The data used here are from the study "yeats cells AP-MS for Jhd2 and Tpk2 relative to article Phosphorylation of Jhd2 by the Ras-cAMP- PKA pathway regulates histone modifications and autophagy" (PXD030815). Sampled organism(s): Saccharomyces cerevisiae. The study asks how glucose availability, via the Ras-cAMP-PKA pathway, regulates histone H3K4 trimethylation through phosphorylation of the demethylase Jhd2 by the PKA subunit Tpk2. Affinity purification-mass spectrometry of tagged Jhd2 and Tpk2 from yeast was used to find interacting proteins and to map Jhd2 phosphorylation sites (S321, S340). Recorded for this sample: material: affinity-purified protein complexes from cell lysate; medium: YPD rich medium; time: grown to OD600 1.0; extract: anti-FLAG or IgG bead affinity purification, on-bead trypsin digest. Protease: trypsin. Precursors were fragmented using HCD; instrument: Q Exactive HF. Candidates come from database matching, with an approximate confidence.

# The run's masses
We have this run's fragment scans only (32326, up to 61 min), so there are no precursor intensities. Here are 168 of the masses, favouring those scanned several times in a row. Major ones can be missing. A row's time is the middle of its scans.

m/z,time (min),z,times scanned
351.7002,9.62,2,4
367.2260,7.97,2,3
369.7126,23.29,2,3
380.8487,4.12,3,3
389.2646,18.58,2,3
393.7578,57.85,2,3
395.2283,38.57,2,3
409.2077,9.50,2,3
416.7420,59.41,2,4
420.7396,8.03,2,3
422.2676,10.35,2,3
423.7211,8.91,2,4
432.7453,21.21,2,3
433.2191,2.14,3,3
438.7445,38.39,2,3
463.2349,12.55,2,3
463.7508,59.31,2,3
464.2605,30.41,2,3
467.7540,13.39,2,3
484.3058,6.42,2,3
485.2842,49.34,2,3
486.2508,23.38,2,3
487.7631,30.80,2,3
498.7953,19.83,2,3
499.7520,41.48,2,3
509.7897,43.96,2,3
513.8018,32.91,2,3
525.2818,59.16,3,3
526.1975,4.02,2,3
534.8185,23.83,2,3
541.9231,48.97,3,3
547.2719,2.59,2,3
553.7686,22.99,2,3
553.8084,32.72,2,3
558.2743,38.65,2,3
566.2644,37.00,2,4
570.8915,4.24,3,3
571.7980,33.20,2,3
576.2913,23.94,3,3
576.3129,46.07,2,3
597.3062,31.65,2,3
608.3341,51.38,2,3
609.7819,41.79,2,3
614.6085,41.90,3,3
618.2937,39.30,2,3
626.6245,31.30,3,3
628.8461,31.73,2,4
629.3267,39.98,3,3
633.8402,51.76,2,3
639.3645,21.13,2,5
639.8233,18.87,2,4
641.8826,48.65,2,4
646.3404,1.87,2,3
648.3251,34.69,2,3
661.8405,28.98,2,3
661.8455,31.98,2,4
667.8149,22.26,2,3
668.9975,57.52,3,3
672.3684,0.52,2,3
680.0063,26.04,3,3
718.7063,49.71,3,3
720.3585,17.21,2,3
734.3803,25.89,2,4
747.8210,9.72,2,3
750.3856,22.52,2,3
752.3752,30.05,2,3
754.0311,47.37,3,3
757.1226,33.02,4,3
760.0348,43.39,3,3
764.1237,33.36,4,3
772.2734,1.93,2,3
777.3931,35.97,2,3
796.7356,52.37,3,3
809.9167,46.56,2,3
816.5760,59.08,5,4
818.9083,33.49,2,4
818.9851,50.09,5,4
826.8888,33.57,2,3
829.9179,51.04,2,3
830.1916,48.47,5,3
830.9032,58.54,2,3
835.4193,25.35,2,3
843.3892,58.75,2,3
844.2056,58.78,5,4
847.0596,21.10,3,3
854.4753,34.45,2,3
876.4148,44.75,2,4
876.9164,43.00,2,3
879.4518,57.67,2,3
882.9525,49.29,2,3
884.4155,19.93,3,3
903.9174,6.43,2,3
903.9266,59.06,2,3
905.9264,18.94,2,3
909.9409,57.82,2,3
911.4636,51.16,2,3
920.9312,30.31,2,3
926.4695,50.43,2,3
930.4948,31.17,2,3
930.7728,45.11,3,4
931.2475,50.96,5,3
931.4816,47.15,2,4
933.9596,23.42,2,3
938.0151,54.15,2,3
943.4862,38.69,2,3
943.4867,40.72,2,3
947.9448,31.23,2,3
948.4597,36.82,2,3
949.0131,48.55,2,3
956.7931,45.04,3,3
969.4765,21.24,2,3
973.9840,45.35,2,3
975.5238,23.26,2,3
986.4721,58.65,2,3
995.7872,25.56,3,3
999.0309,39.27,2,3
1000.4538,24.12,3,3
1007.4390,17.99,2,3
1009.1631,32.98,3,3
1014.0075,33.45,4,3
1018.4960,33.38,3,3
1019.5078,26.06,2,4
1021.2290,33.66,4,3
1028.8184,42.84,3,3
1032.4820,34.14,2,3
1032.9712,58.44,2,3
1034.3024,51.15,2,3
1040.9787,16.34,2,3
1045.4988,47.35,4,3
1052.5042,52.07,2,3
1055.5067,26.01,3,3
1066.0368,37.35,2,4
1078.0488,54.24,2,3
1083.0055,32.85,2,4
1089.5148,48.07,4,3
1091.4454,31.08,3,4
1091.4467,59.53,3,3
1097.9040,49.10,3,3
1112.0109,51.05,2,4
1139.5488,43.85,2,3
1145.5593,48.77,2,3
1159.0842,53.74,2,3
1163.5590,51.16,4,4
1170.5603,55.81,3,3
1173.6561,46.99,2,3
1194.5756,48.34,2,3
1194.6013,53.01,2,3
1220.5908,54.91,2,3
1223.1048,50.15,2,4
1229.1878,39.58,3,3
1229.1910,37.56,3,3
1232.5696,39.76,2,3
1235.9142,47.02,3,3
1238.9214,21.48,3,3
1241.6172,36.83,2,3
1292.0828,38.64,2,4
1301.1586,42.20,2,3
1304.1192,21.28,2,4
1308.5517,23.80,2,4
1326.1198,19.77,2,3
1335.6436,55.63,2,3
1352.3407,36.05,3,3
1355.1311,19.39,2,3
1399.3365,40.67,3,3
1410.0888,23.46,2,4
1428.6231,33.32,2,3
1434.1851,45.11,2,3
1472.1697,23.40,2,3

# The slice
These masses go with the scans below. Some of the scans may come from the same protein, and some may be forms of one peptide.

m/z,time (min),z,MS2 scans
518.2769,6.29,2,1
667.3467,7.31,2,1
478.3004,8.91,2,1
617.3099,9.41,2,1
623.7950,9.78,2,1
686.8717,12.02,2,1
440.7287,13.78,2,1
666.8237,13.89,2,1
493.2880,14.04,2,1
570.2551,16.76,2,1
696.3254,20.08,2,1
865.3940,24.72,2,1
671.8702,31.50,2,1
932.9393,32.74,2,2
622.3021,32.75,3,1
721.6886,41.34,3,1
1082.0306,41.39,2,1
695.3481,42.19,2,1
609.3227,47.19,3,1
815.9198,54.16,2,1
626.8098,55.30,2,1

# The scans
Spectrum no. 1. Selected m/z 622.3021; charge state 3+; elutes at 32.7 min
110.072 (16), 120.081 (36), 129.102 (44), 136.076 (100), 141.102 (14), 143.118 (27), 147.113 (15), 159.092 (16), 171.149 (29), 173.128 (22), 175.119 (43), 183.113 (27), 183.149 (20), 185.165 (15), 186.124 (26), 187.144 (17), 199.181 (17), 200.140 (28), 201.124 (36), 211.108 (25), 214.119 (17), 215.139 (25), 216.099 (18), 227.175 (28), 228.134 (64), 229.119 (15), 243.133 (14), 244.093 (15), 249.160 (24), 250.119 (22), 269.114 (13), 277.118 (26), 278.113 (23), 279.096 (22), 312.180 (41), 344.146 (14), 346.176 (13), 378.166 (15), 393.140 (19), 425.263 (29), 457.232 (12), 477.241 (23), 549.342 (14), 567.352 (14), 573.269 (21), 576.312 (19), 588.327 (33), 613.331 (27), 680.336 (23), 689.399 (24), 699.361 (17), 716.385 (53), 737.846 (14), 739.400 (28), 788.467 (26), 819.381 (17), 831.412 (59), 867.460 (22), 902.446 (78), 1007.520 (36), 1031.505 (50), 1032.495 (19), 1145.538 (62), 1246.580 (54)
What it could be:
1. INYDLTNEADQYLHR (prob. 90%)
Protein: ATP-dependent RNA helicase SUB2 (SUB2, Q07478)
Fragment assignments:
ion	m/z
imm H	110.072
imm Y	136.076
y_1	175.119
int. LT-CO	187.144
a_2	200.140
int. DL-CO	201.124
b_2-NH3	211.108
int. LT	215.139
int. TN	216.099
b_2	228.134
int. DL	229.119
int. NE	244.093
int. NY-CO	250.119
int. NY	278.113
int. YD	279.096
y_2	312.180
int. NYD	393.140
y_3	425.263
y_9++	573.269
y_4	588.327
y_11++	680.336
y_5-NH3	699.361
y_5	716.385
y_12++	737.846
y_13++	819.381
y_6	831.412
y_7	902.446
y_8	1031.505
y_9	1145.538
y_10	1246.580

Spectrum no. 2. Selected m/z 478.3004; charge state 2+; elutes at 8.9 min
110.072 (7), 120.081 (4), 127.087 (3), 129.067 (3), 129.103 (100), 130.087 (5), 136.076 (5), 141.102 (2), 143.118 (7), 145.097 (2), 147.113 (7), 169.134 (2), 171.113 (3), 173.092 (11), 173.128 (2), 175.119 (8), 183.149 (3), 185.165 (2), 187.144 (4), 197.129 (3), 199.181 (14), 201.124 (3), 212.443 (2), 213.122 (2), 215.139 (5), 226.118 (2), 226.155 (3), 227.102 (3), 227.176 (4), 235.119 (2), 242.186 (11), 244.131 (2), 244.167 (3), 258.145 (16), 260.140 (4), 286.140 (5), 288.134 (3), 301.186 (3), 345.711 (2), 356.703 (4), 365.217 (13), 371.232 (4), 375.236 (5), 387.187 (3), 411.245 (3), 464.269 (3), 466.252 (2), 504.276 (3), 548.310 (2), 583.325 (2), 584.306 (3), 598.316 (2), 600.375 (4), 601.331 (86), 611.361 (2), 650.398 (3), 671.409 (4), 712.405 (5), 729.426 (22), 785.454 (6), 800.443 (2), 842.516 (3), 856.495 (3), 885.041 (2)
What it could be:
1. LLKPELSR (prob. 99%)
Protein: ATP-dependent RNA helicase SUB2 (SUB2, Q07478)
Fragment assignments:
ion	m/z
y_1	175.119
a_2	199.181
b_2	227.176
y_4-NH3++	244.131
y_6-NH3++	356.703
y_6++	365.217
y_3	375.236
y_4	504.276
y_5-H2O	583.325
y_5-NH3	584.306
y_5	601.331
y_6-NH3	712.405
y_6	729.426
y_7	842.516

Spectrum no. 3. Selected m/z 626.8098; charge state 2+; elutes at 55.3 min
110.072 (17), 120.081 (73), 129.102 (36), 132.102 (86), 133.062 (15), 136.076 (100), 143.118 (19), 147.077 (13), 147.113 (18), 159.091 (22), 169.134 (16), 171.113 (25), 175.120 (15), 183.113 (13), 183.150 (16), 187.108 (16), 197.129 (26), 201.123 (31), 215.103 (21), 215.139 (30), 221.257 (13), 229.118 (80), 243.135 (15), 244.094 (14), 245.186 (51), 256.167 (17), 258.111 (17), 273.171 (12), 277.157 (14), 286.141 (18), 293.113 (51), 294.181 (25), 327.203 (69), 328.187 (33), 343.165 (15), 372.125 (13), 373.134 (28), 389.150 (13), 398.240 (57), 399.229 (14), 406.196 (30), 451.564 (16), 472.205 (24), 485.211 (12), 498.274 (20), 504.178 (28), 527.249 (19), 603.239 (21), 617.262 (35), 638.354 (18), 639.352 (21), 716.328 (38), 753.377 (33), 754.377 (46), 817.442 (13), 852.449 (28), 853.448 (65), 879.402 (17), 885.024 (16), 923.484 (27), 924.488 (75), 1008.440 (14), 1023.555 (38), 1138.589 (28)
What it could be:
1. VDQEMLYEII (prob. 99%)
Protein: Suppressor of kinetochore protein 1 (SKP1, P52286)
Fragment assignments:
ion	m/z
y_1	132.102
imm Y	136.076
a_2	187.108
b_2	215.103
y_2	245.186
b_3	343.165
int. DQE	373.134
int. QEM	389.150
int. LYE	406.196
b_4	472.205
int. DQEM	504.178
b_5	603.239
b_6	716.328
b_8	1008.440

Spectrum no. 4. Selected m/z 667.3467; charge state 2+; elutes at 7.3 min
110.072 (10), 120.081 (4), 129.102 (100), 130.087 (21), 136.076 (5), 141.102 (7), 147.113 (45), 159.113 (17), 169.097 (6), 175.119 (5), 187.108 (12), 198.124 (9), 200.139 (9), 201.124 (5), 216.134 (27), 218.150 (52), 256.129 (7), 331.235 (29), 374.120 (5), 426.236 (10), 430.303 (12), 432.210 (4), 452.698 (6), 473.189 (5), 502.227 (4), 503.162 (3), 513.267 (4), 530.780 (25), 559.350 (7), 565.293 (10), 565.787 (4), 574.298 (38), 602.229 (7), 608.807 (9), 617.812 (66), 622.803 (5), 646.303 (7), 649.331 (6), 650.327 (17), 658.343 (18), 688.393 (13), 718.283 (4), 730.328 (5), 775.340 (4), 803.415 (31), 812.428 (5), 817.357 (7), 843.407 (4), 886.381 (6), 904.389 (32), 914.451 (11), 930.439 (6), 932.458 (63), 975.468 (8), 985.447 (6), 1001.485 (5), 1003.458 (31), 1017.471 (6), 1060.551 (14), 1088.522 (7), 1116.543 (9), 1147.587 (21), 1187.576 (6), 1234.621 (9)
What it could be:
1. VSSKEDEEVLAK (prob. 99%)
Protein: ATP-dependent RNA helicase SUB2 (SUB2, Q07478)
Fragment assignments:
ion	m/z
y_1-H2O	129.102
y_1-NH3	130.087
y_1	147.113
a_2	159.113
b_2-H2O	169.097
b_2	187.108
int. SK-H2O	198.124
y_2-H2O	200.139
y_2-NH3	201.124
int. SK	216.134
y_2	218.150
b_3-H2O	256.129
y_3	331.235
int. EDE	374.120
y_4	430.303
int. SSKE	432.210
b_8++	452.698
int. DEEV	473.189
int. EDEE	503.162
b_5-H2O	513.267
y_9++	530.780
y_5	559.350
y_10-H2O++	565.293
y_10-NH3++	565.787
y_10++	574.298
y_11-H2O++	608.807
y_11++	617.812
b_6	646.303
precursor-H2O++	658.343
y_6	688.393
b_7	775.340
y_7	803.415
b_8-H2O	886.381
b_8	904.389
y_8-H2O	914.451
y_8	932.458
a_9	975.468
b_9-H2O	985.447
b_9	1003.458
y_9	1060.551
b_10	1116.543
y_10	1147.587
b_11	1187.576
y_11	1234.621

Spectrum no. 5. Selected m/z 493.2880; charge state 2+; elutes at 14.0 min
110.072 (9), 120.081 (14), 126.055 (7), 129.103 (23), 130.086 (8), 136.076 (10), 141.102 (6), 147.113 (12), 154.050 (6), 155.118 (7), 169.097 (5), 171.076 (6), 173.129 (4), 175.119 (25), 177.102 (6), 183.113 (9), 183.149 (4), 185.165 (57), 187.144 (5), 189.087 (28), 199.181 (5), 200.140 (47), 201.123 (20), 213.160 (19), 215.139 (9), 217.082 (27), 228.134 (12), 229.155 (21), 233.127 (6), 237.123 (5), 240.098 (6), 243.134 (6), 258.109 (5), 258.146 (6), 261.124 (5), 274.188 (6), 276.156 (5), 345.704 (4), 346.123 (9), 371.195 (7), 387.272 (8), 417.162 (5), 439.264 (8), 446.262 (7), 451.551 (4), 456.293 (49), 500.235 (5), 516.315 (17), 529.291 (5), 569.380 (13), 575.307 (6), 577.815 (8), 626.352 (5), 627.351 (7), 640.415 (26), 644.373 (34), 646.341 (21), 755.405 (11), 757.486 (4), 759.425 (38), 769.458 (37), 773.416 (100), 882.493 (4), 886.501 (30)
What it could be:
1. VLEQELVR (prob. 99%)
Protein: Sphingolipid long chain base-responsive protein PIL1 (PIL1, P53252) (or a close relative)
Fragment assignments:
ion	m/z
y_1	175.119
a_2	185.165
b_2	213.160
y_2	274.188
int. LEQ	371.195
y_3	387.272
int. LEQE	500.235
y_4	516.315
y_5-NH3	627.351
y_5	644.373
y_6-H2O	755.405
y_6	773.416
y_7	886.501

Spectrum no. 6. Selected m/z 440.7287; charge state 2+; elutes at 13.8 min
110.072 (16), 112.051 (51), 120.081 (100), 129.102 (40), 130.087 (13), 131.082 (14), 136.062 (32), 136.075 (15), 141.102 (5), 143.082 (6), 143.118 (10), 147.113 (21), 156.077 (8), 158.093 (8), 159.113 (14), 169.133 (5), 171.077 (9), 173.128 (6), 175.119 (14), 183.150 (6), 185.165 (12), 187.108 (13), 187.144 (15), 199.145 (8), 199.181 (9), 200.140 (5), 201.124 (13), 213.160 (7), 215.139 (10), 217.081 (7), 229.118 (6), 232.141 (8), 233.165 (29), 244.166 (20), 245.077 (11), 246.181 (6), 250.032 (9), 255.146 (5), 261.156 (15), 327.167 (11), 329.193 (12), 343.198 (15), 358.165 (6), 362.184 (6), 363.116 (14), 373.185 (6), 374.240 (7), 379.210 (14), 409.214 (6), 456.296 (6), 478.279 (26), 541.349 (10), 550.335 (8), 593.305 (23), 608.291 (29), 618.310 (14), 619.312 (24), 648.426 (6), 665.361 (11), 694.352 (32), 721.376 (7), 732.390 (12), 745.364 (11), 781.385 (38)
What it could be:
1. VSTDVFGR (prob. 99%)
Protein: ATP-dependent RNA helicase SUB2 (SUB2, Q07478)
Fragment assignments:
ion	m/z
imm F	120.081
y_1-NH3	158.093
a_2	159.113
y_1	175.119
b_2	187.108
y_2	232.141
y_3-NH3	362.184
y_3	379.210
y_4	478.279
y_5	593.305
y_6	694.352
y_7	781.385

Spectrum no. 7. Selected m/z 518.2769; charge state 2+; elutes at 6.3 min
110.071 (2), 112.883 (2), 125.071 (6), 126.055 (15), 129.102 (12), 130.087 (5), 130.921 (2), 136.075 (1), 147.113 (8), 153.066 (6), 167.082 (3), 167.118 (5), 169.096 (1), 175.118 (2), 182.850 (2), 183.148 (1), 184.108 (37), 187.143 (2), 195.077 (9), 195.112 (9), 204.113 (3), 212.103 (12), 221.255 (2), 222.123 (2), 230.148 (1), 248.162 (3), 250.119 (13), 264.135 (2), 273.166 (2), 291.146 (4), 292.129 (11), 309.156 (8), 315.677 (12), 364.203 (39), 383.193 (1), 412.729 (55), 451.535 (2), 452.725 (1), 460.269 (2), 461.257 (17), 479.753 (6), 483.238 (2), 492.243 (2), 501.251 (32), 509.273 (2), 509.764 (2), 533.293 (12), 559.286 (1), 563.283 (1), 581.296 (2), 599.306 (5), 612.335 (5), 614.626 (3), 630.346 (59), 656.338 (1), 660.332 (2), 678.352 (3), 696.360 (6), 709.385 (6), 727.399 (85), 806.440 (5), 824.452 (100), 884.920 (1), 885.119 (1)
What it could be:
1. NPPPPPSTTK (prob. 99%)
Protein: Sphingolipid long chain base-responsive protein PIL1 (PIL1, P53252)
Fragment assignments:
ion	m/z
y_1-H2O	129.102
y_1-NH3	130.087
y_1	147.113
int. PP-CO	167.118
a_2	184.108
b_2-NH3	195.077
int. PP	195.112
b_2	212.103
y_2-H2O	230.148
y_2	248.162
b_3-H2O	291.146
b_3-NH3	292.129
b_3	309.156
y_6++	315.677
y_7++	364.203
int. PPST	383.193
y_8++	412.729
y_9++	461.257
precursor-H2O++	509.273
precursor-NH3++	509.764
y_5	533.293
int. PPPSTT	581.296
y_6-H2O	612.335
y_6	630.346
y_7-H2O	709.385
y_7	727.399
y_8-H2O	806.440
y_8	824.452

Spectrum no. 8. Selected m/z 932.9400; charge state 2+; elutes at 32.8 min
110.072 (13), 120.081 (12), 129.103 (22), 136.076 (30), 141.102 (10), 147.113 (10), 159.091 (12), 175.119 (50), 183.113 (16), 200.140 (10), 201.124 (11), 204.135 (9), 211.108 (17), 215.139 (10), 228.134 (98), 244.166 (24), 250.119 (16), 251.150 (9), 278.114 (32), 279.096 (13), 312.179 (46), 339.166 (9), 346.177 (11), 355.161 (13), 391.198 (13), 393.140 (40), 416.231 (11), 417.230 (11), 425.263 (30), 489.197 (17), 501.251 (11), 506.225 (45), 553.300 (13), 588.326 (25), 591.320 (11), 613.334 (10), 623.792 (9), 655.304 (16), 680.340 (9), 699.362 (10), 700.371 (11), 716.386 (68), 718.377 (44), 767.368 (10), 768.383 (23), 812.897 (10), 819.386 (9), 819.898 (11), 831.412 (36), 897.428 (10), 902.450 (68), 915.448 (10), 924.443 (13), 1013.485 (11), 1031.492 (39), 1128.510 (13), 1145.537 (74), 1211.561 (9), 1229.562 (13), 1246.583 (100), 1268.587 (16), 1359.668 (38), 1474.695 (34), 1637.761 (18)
Same neutral mass as scan 1, in a different charge state and at about the same time. Shared peaks include that scan's y_5, y_6, y_7, y_8, y_9, y_10, y_11++ and y_13++.
What it could be:
1. INYDLTNEADQYLHR (prob. 90%)
Protein: ATP-dependent RNA helicase SUB2 (SUB2, Q07478)
Fragment assignments:
ion	m/z
imm H	110.072
imm Y	136.076
y_1	175.119
a_2	200.140
b_2-NH3	211.108
int. LT	215.139
b_2	228.134
int. NY-CO	250.119
int. LH	251.150
int. NY	278.114
int. YD	279.096
y_2	312.179
b_3	391.198
int. NYD	393.140
y_3	425.263
b_4-NH3	489.197
b_4	506.225
y_4	588.326
y_10++	623.792
y_11++	680.340
y_5-NH3	699.362
y_5	716.386
y_13++	819.386
y_6	831.412
y_7	902.450
y_8-H2O	1013.485
y_8	1031.492
y_9-NH3	1128.510
y_9	1145.537
y_10-NH3	1229.562
y_10	1246.583
y_11	1359.668
y_12	1474.695
y_13	1637.761

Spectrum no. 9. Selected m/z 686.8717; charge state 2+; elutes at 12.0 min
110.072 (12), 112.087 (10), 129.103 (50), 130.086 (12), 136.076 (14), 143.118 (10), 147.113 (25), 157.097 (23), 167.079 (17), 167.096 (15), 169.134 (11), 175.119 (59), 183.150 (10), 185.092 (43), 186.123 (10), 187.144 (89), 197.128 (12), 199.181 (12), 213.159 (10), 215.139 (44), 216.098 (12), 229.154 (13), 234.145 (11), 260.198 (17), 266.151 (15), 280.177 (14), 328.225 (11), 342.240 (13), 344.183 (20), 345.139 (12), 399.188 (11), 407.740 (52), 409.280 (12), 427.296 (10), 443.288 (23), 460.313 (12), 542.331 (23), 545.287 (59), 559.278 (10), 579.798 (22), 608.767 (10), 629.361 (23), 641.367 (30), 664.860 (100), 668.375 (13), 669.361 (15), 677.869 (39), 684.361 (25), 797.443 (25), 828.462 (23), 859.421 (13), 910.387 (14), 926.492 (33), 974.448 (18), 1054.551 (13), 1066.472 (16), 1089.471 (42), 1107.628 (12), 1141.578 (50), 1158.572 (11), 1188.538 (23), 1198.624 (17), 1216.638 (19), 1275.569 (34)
What it could be:
1. TLSQEIRPIC(cam)R (prob. 70%)
Protein: ATP-dependent RNA helicase SUB2 (SUB2, Q07478), if the peptide is right
Fragment assignments:
ion	m/z
imm R-NH3	112.087
y_1	175.119
a_2	187.144
b_2-H2O	197.128
b_2	215.139
int. SQE	345.139
y_6++	407.740
y_4	545.287
b_5	559.278
precursor-H2O++	677.869
y_5-NH3	684.361
y_6-NH3	797.443
b_7	828.462
y_7-NH3	926.492
y_8-NH3	1054.551
y_9-NH3	1141.578
b_10	1198.624

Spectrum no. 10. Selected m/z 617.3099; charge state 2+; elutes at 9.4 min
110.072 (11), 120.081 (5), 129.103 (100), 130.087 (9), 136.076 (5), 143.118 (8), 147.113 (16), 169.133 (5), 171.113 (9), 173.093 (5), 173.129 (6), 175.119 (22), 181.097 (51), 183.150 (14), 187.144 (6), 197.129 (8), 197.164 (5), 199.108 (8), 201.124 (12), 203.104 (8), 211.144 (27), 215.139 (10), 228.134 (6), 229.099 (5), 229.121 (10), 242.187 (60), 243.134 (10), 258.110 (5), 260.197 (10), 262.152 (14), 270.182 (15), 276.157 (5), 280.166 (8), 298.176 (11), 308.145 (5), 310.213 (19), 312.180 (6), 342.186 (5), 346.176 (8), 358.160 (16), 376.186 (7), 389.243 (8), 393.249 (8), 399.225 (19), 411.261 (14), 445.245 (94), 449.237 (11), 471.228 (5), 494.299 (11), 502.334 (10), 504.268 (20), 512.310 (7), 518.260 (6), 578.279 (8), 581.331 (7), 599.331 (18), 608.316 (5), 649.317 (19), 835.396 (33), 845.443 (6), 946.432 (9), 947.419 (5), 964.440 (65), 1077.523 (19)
What it could be:
1. (cam)-VIEWAEHHR (prob. 70%)
Protein: Suppressor of kinetochore protein 1 (SKP1, P52286), if the peptide is right
Fragment assignments:
ion	m/z
imm H	110.072
a_1	129.103
y_1	175.119
int. IE-CO	215.139
a_2	242.187
int. IE	243.134
b_2	270.182
y_2	312.180
b_3	399.225
y_3	449.237
y_4	578.279
y_5	649.317
y_6	835.396
y_7-H2O	946.432
y_7-NH3	947.419
y_7	964.440
y_8	1077.523

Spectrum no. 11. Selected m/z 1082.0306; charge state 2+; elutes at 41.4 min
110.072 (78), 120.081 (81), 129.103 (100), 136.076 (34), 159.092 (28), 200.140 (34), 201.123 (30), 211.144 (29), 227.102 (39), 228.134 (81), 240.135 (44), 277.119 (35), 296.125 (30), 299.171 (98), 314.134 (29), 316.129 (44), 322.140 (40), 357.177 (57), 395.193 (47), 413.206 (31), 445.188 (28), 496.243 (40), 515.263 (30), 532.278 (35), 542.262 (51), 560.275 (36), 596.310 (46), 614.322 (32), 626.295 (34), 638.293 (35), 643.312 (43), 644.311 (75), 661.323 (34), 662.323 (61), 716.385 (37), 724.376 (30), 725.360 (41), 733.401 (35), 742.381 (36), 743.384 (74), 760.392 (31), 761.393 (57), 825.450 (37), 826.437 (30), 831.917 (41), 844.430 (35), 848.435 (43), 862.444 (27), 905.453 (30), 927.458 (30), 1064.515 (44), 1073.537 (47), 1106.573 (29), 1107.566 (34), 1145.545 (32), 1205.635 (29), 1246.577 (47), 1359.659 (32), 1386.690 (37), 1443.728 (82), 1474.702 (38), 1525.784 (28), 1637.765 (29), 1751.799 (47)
Relative to scan 1, this peptide measures about 298.16 Da heavier. Recurring here: scan 1's y_5, y_9 and y_10.
What it could be:
1. NLAINYDLTNEADQYLHR (prob. 99%)
Protein: ATP-dependent RNA helicase SUB2 (SUB2, Q07478)
Fragment assignments:
ion	m/z
imm H	110.072
imm Y	136.076
a_2	200.140
b_2	228.134
b_3	299.171
y_5	716.385
y_9	1145.545
y_10	1246.577
y_11	1359.659
y_12	1474.702
y_13	1637.765
y_14	1751.799

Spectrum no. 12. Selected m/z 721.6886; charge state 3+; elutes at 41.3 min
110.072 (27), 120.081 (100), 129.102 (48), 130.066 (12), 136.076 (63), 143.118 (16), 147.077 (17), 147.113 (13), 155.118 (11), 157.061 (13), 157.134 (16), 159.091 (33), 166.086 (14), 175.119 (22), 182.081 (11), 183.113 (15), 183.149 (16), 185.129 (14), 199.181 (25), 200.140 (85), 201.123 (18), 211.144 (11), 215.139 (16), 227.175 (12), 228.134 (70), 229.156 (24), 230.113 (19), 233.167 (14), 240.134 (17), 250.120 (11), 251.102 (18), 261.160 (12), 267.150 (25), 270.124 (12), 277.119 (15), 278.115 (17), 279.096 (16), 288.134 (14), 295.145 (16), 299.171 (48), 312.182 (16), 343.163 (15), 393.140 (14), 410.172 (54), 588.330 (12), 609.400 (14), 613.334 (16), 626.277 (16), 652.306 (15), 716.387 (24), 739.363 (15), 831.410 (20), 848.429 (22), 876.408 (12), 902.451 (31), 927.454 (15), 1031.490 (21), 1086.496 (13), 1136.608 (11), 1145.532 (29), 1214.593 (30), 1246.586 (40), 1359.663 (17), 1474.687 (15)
Same neutral mass as scan 11, at another charge and at about the same time. The peaks in common include scan 11's b_2, b_3, y_5, y_9, y_10, y_11 and y_12.
What it could be:
1. NLAINYDLTNEADQYLHR (prob. 99%)
Protein: ATP-dependent RNA helicase SUB2 (SUB2, Q07478)
Fragment assignments:
ion	m/z
imm H	110.072
imm Y	136.076
y_1	175.119
a_2	200.140
b_2	228.134
b_3	299.171
y_2	312.182
int. NYD	393.140
y_4	588.330
y_5	716.387
y_6	831.410
y_14++	876.408
y_7	902.451
y_8	1031.490
y_9	1145.532
y_10	1246.586
y_11	1359.663
y_12	1474.687

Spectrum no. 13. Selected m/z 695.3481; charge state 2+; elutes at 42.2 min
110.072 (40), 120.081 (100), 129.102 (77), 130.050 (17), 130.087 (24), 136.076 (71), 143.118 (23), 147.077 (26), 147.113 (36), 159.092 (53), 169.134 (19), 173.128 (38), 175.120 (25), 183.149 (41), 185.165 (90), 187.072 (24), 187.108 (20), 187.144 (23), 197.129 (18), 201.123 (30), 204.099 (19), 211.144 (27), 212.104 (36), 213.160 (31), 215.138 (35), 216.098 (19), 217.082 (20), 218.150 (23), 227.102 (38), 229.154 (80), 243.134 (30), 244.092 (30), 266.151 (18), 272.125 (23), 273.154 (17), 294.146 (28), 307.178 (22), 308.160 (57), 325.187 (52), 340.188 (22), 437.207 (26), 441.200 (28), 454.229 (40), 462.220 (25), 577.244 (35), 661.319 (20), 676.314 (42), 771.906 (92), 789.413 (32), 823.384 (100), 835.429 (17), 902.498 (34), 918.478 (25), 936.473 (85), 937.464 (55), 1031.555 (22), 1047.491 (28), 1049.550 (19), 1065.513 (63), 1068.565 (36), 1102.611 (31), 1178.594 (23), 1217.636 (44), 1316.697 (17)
What it could be:
1. NPLEIFVDDEAK (prob. 99%)
Protein: ATP-dependent RNA helicase SUB2 (SUB2, Q07478)
Fragment assignments:
ion	m/z
imm F	120.081
y_1-H2O	129.102
y_1-NH3	130.087
y_1	147.113
y_2-NH3	201.123
b_2	212.104
y_2	218.150
b_3-H2O	307.178
b_3-NH3	308.160
b_3	325.187
int. PLE	340.188
b_4-NH3	437.207
b_4	454.229
y_4	462.220
y_5	577.244
y_6	676.314
y_7	823.384
y_8	936.473
y_9-H2O	1047.491
y_9	1065.513
y_10	1178.594

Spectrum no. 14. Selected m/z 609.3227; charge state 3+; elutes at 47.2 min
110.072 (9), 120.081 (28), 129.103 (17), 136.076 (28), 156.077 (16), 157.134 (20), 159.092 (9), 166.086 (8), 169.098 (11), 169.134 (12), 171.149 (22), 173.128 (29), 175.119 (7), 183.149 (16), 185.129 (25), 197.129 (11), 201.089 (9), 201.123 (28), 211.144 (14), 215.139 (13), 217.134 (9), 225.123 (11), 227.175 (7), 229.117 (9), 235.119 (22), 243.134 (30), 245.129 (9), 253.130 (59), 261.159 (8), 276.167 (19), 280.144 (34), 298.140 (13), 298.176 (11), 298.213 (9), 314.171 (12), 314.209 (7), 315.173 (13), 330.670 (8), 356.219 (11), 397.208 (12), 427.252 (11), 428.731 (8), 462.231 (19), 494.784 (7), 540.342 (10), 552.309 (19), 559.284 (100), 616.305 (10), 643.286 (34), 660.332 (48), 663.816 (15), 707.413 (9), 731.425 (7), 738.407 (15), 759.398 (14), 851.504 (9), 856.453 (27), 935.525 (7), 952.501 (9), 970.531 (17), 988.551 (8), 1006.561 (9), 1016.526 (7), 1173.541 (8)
What it could be:
1. ALLELLDDSPVTPGETR (prob. 99%)
Protein: Sphingolipid long chain base-responsive protein PIL1 (PIL1, P53252)
Fragment assignments:
ion	m/z
a_2	157.134
y_1	175.119
b_2	185.129
y_2	276.167
y_5++	280.144
int. PVT	298.176
b_3	298.213
y_6++	330.670
int. LLE	356.219
b_4	427.252
y_8++	428.731
y_4	462.231
b_5	540.342
y_5	559.284
y_6	660.332
y_7	759.398
y_8	856.453
b_9-H2O	952.501
y_11	1173.541

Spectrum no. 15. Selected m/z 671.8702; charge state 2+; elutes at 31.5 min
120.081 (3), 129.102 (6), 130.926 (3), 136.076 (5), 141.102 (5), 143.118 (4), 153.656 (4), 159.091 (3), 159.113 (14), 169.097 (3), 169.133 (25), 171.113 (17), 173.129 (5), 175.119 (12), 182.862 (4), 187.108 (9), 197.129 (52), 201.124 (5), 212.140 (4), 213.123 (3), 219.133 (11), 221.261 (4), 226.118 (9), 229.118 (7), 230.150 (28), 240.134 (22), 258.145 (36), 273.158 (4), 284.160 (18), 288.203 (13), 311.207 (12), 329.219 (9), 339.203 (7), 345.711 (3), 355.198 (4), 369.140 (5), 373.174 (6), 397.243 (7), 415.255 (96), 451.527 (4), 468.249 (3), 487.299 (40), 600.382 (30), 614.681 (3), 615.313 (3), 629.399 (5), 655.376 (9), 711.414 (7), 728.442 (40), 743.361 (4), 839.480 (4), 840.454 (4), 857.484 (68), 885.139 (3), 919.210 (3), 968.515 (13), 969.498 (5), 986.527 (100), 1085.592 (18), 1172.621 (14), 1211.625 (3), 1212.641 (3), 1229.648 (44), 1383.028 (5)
What it could be: unknown

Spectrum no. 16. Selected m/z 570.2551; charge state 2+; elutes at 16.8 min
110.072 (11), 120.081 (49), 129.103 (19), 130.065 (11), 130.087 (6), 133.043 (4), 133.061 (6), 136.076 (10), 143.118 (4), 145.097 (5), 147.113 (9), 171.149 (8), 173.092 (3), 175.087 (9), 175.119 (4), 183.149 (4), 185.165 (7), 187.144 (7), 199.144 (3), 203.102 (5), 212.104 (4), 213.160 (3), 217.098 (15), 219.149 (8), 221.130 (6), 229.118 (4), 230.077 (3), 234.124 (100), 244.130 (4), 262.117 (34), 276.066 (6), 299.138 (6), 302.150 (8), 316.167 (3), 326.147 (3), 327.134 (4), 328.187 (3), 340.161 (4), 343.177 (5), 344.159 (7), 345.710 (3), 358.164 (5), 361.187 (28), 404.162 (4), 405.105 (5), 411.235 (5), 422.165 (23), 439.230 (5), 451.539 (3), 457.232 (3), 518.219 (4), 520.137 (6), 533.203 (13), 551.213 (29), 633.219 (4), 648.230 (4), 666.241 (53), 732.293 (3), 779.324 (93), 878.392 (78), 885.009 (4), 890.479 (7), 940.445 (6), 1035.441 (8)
What it could be:
1. NFVIDEC(cam)DK (prob. 99%)
Protein: ATP-dependent RNA helicase SUB2 (SUB2, Q07478)
Fragment assignments:
ion	m/z
imm F	120.081
y_1-H2O	129.103
y_1-NH3	130.087
imm C(cam)	133.043
y_1	147.113
int. VI-CO	185.165
int. VI	213.160
int. ID	229.118
a_2	234.124
y_2-H2O	244.130
b_2	262.117
int. C(cam)D	276.066
int. VID	328.187
b_3-H2O	343.177
b_3-NH3	344.159
b_3	361.187
y_3-H2O	404.162
int. DEC(cam)	405.105
int. VIDE	457.232
int. DEC(cam)D	520.137
y_4-H2O	533.203
y_4	551.213
y_5-H2O	648.230
y_5	666.241
y_6	779.324
y_7	878.392

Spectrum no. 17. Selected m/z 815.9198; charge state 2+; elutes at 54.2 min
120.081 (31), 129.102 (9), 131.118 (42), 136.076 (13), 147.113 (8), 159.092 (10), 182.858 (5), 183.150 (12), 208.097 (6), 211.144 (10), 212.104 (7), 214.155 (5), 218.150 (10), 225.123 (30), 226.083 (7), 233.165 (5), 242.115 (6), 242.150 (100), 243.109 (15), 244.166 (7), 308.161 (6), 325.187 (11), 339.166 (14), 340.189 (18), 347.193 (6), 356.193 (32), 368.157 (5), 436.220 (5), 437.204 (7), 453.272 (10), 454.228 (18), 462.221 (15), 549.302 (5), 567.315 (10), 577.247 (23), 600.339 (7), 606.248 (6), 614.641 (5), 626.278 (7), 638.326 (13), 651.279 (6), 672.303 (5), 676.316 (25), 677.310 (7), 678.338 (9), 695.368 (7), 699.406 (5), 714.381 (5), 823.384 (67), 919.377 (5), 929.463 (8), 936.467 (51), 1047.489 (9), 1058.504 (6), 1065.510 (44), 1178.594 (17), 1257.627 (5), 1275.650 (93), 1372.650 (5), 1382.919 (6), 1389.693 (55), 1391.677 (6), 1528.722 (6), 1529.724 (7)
Against scan 13, the neutral mass is about 241.14 Da heavier. Recurring here: that scan's y_2, y_4, y_5, y_6, y_7, y_8, y_9 and y_10. Moved by the same mass: scan 13's b_4 to 695.368 (b_6 here).
What it could be:
1. LQNPLEIFVDDEAK (prob. 99%)
Protein: ATP-dependent RNA helicase SUB2 (SUB2, Q07478)
Fragment assignments:
ion	m/z
imm F	120.081
y_1-H2O	129.102
y_1	147.113
int. PL-CO	183.150
int. PL	211.144
int. NP	212.104
a_2	214.155
y_2	218.150
b_2-NH3	225.123
b_2	242.150
int. QN	243.109
int. NPL	325.187
b_3-NH3	339.166
int. PLE	340.189
y_3	347.193
b_3	356.193
b_4-NH3	436.220
int. PLEI	453.272
int. NPLE	454.228
y_4	462.221
b_5-NH3	549.302
y_5	577.247
int. PLEIF	600.339
y_11++	638.326
y_6	676.316
b_6	695.368
int. PLEIFV	699.406
y_7	823.384
y_8	936.467
y_9	1065.510
y_10	1178.594
y_11-H2O	1257.627
y_11	1275.650
y_12	1389.693

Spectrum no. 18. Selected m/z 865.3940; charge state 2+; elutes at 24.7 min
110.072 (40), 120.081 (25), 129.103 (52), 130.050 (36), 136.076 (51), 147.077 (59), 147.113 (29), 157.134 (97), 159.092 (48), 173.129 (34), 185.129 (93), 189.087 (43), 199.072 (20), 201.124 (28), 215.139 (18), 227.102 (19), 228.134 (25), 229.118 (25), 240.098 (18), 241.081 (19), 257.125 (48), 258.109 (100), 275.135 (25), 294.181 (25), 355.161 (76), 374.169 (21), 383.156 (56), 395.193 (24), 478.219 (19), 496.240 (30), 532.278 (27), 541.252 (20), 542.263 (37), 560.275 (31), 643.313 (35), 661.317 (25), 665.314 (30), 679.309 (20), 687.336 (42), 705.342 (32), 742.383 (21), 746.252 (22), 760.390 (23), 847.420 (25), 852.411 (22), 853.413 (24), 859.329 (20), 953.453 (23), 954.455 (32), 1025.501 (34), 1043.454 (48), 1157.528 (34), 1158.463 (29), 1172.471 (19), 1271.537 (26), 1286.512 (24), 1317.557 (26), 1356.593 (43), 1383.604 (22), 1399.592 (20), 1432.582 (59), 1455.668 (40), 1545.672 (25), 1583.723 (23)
What it could be:
1. AIIDC(cam)GFEHPSEVQQ (prob. 99%)
Protein: ATP-dependent RNA helicase SUB2 (SUB2, Q07478)
Fragment assignments:
ion	m/z
imm H	110.072
imm F	120.081
y_1-NH3	130.050
y_1	147.077
a_2	157.134
b_2	185.129
y_2-H2O	257.125
y_2-NH3	258.109
y_2	275.135
y_6	687.336
b_9	1043.454
y_10	1157.528
y_11	1317.557
b_12	1356.593
y_12	1432.582
b_13	1455.668
y_13	1545.672
b_14	1583.723

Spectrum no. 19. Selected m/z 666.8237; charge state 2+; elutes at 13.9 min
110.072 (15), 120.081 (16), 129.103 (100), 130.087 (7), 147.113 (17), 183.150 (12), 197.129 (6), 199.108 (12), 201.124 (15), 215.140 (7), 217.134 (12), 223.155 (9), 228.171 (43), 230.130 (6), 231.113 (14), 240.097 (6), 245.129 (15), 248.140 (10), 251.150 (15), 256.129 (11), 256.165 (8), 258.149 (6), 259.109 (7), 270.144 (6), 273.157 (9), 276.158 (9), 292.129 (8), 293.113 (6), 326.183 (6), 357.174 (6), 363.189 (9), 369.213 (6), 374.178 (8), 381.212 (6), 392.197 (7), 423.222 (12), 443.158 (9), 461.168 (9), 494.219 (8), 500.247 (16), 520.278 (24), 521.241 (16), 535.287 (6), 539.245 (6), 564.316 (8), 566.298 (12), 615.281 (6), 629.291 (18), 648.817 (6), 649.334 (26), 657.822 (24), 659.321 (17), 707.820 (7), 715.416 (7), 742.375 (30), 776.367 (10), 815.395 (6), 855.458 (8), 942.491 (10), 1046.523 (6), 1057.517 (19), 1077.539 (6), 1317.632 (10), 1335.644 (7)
What it could be:
1. QFDSIIEHSEK (prob. 99%)
Protein: Sphingolipid long chain base-responsive protein PIL1 (PIL1, P53252)
Fragment assignments:
ion	m/z
imm H	110.072
imm F	120.081
y_1-H2O	129.103
y_1-NH3	130.087
y_1	147.113
a_2	248.140
b_2-NH3	259.109
y_2	276.158
y_3	363.189
b_4-NH3	461.168
y_4	500.247
y_5	629.291
precursor-H2O++	657.822
y_6	742.375
b_7-H2O	815.395
y_7	855.458
y_8	942.491
y_9	1057.517

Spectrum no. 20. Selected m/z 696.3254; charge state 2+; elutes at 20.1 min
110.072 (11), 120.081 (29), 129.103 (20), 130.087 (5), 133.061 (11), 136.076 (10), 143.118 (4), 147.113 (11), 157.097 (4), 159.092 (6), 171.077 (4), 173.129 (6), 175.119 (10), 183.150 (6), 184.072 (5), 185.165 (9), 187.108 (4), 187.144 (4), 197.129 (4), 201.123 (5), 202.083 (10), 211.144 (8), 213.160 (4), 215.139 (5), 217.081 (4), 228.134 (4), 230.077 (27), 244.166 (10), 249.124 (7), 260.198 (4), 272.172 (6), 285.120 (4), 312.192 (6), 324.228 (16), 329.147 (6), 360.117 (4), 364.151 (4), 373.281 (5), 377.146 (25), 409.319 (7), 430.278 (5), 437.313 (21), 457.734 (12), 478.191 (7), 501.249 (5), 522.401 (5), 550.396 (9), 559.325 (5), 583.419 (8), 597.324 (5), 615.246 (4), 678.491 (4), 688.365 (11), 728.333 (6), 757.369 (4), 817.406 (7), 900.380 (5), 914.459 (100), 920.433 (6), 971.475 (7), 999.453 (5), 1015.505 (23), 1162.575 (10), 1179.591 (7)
What it could be:
1. NDFTPEEEAAIR (prob. 99%)
Protein: Suppressor of kinetochore protein 1 (SKP1, P52286)
Fragment assignments:
ion	m/z
imm F	120.081
y_1	175.119
a_2	202.083
b_2	230.077
int. FT	249.124
b_3-NH3	360.117
int. DFT	364.151
b_3	377.146
y_4	430.278
y_8++	457.734
b_4	478.191
y_5	559.325
y_6	688.365
y_7	817.406
y_8	914.459
y_9	1015.505
y_10	1162.575

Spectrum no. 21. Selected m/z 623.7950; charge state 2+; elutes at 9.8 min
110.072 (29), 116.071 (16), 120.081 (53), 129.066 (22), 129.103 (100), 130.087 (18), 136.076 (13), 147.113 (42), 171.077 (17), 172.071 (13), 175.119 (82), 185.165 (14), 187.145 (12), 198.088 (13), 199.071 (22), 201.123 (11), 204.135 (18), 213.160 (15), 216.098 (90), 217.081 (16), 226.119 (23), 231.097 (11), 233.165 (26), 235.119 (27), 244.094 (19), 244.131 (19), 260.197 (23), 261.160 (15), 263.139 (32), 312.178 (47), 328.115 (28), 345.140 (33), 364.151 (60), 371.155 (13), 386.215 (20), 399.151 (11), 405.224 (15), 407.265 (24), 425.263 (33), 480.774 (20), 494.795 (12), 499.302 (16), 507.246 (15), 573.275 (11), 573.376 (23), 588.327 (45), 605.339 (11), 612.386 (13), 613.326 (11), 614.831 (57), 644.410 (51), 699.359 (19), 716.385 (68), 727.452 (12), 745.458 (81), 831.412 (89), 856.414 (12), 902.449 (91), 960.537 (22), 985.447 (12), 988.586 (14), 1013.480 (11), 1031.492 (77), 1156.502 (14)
Compared with scan 8, this peptide measures about 618.29 Da lighter. Recurring here: that scan's y_1, y_2, y_3, y_4, y_5, y_6, y_7 and y_8.
What it could be:
1. TNEADQYLHR (prob. 99%)
Protein: ATP-dependent RNA helicase SUB2 (SUB2, Q07478)
Fragment assignments:
ion	m/z
imm H	110.072
imm Y	136.076
y_1	175.119
b_2-H2O	198.088
b_2-NH3	199.071
b_2	216.098
int. NE	244.094
y_2	312.178
b_3-NH3	328.115
b_3	345.140
b_4-NH3	399.151
y_3	425.263
y_8-H2O++	507.246
y_9++	573.275
y_4	588.327
y_5-NH3	699.359
y_5	716.385
y_6	831.412
y_7	902.449
y_8-H2O	1013.480
y_8	1031.492

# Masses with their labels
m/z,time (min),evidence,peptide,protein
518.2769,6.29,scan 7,NPPPPPSTTK,PIL1
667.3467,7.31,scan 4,VSSKEDEEVLAK,SUB2
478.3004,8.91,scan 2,LLKPELSR,SUB2
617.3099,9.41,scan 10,(cam)-VIEWAEHHR (uncertain),"SKP1, if the peptide is right"
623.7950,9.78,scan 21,TNEADQYLHR,SUB2
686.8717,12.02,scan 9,TLSQEIRPIC(cam)R (uncertain),"SUB2, if the peptide is right"
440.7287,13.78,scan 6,VSTDVFGR,SUB2
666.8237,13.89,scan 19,QFDSIIEHSEK,PIL1
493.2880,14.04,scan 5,VLEQELVR,PIL1 (or a close relative)
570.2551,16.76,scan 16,NFVIDEC(cam)DK,SUB2
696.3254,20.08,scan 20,NDFTPEEEAAIR,SKP1
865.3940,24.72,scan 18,AIIDC(cam)GFEHPSEVQQ,SUB2
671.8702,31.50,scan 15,not assigned,-
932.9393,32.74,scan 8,INYDLTNEADQYLHR,SUB2
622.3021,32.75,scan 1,INYDLTNEADQYLHR,SUB2
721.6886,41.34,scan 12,NLAINYDLTNEADQYLHR,SUB2
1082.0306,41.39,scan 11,NLAINYDLTNEADQYLHR,SUB2
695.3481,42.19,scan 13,NPLEIFVDDEAK,SUB2
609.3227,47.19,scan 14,ALLELLDDSPVTPGETR,PIL1
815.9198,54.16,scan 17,LQNPLEIFVDDEAK,SUB2
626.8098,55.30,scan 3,VDQEMLYEII,SKP1

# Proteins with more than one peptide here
- Scans 1, 2, 4, 6, 8, 11, 12, 13, 16, 17, 18 and 21: 10 peptides of ATP-dependent RNA helicase SUB2 (SUB2, Q07478). These scans cover residues 68-90, 211-219, 262-275, 361-368, 376-393 and 410-421 of its 446 residues. Scan 9 may belong here too.
- Scans 3 and 20: 2 peptides of Suppressor of kinetochore protein 1 (SKP1, P52286). These scans cover residues 126-135 and 174-185 of its 194 residues. Scan 10 may belong here too.
- Scans 5, 7, 14 and 19: 4 peptides of Sphingolipid long chain base-responsive protein PIL1 (PIL1, P53252). These scans cover residues 20-29, 168-175, 202-212 and 222-238 of its 339 residues. 1 of the peptides could also come from a close relative.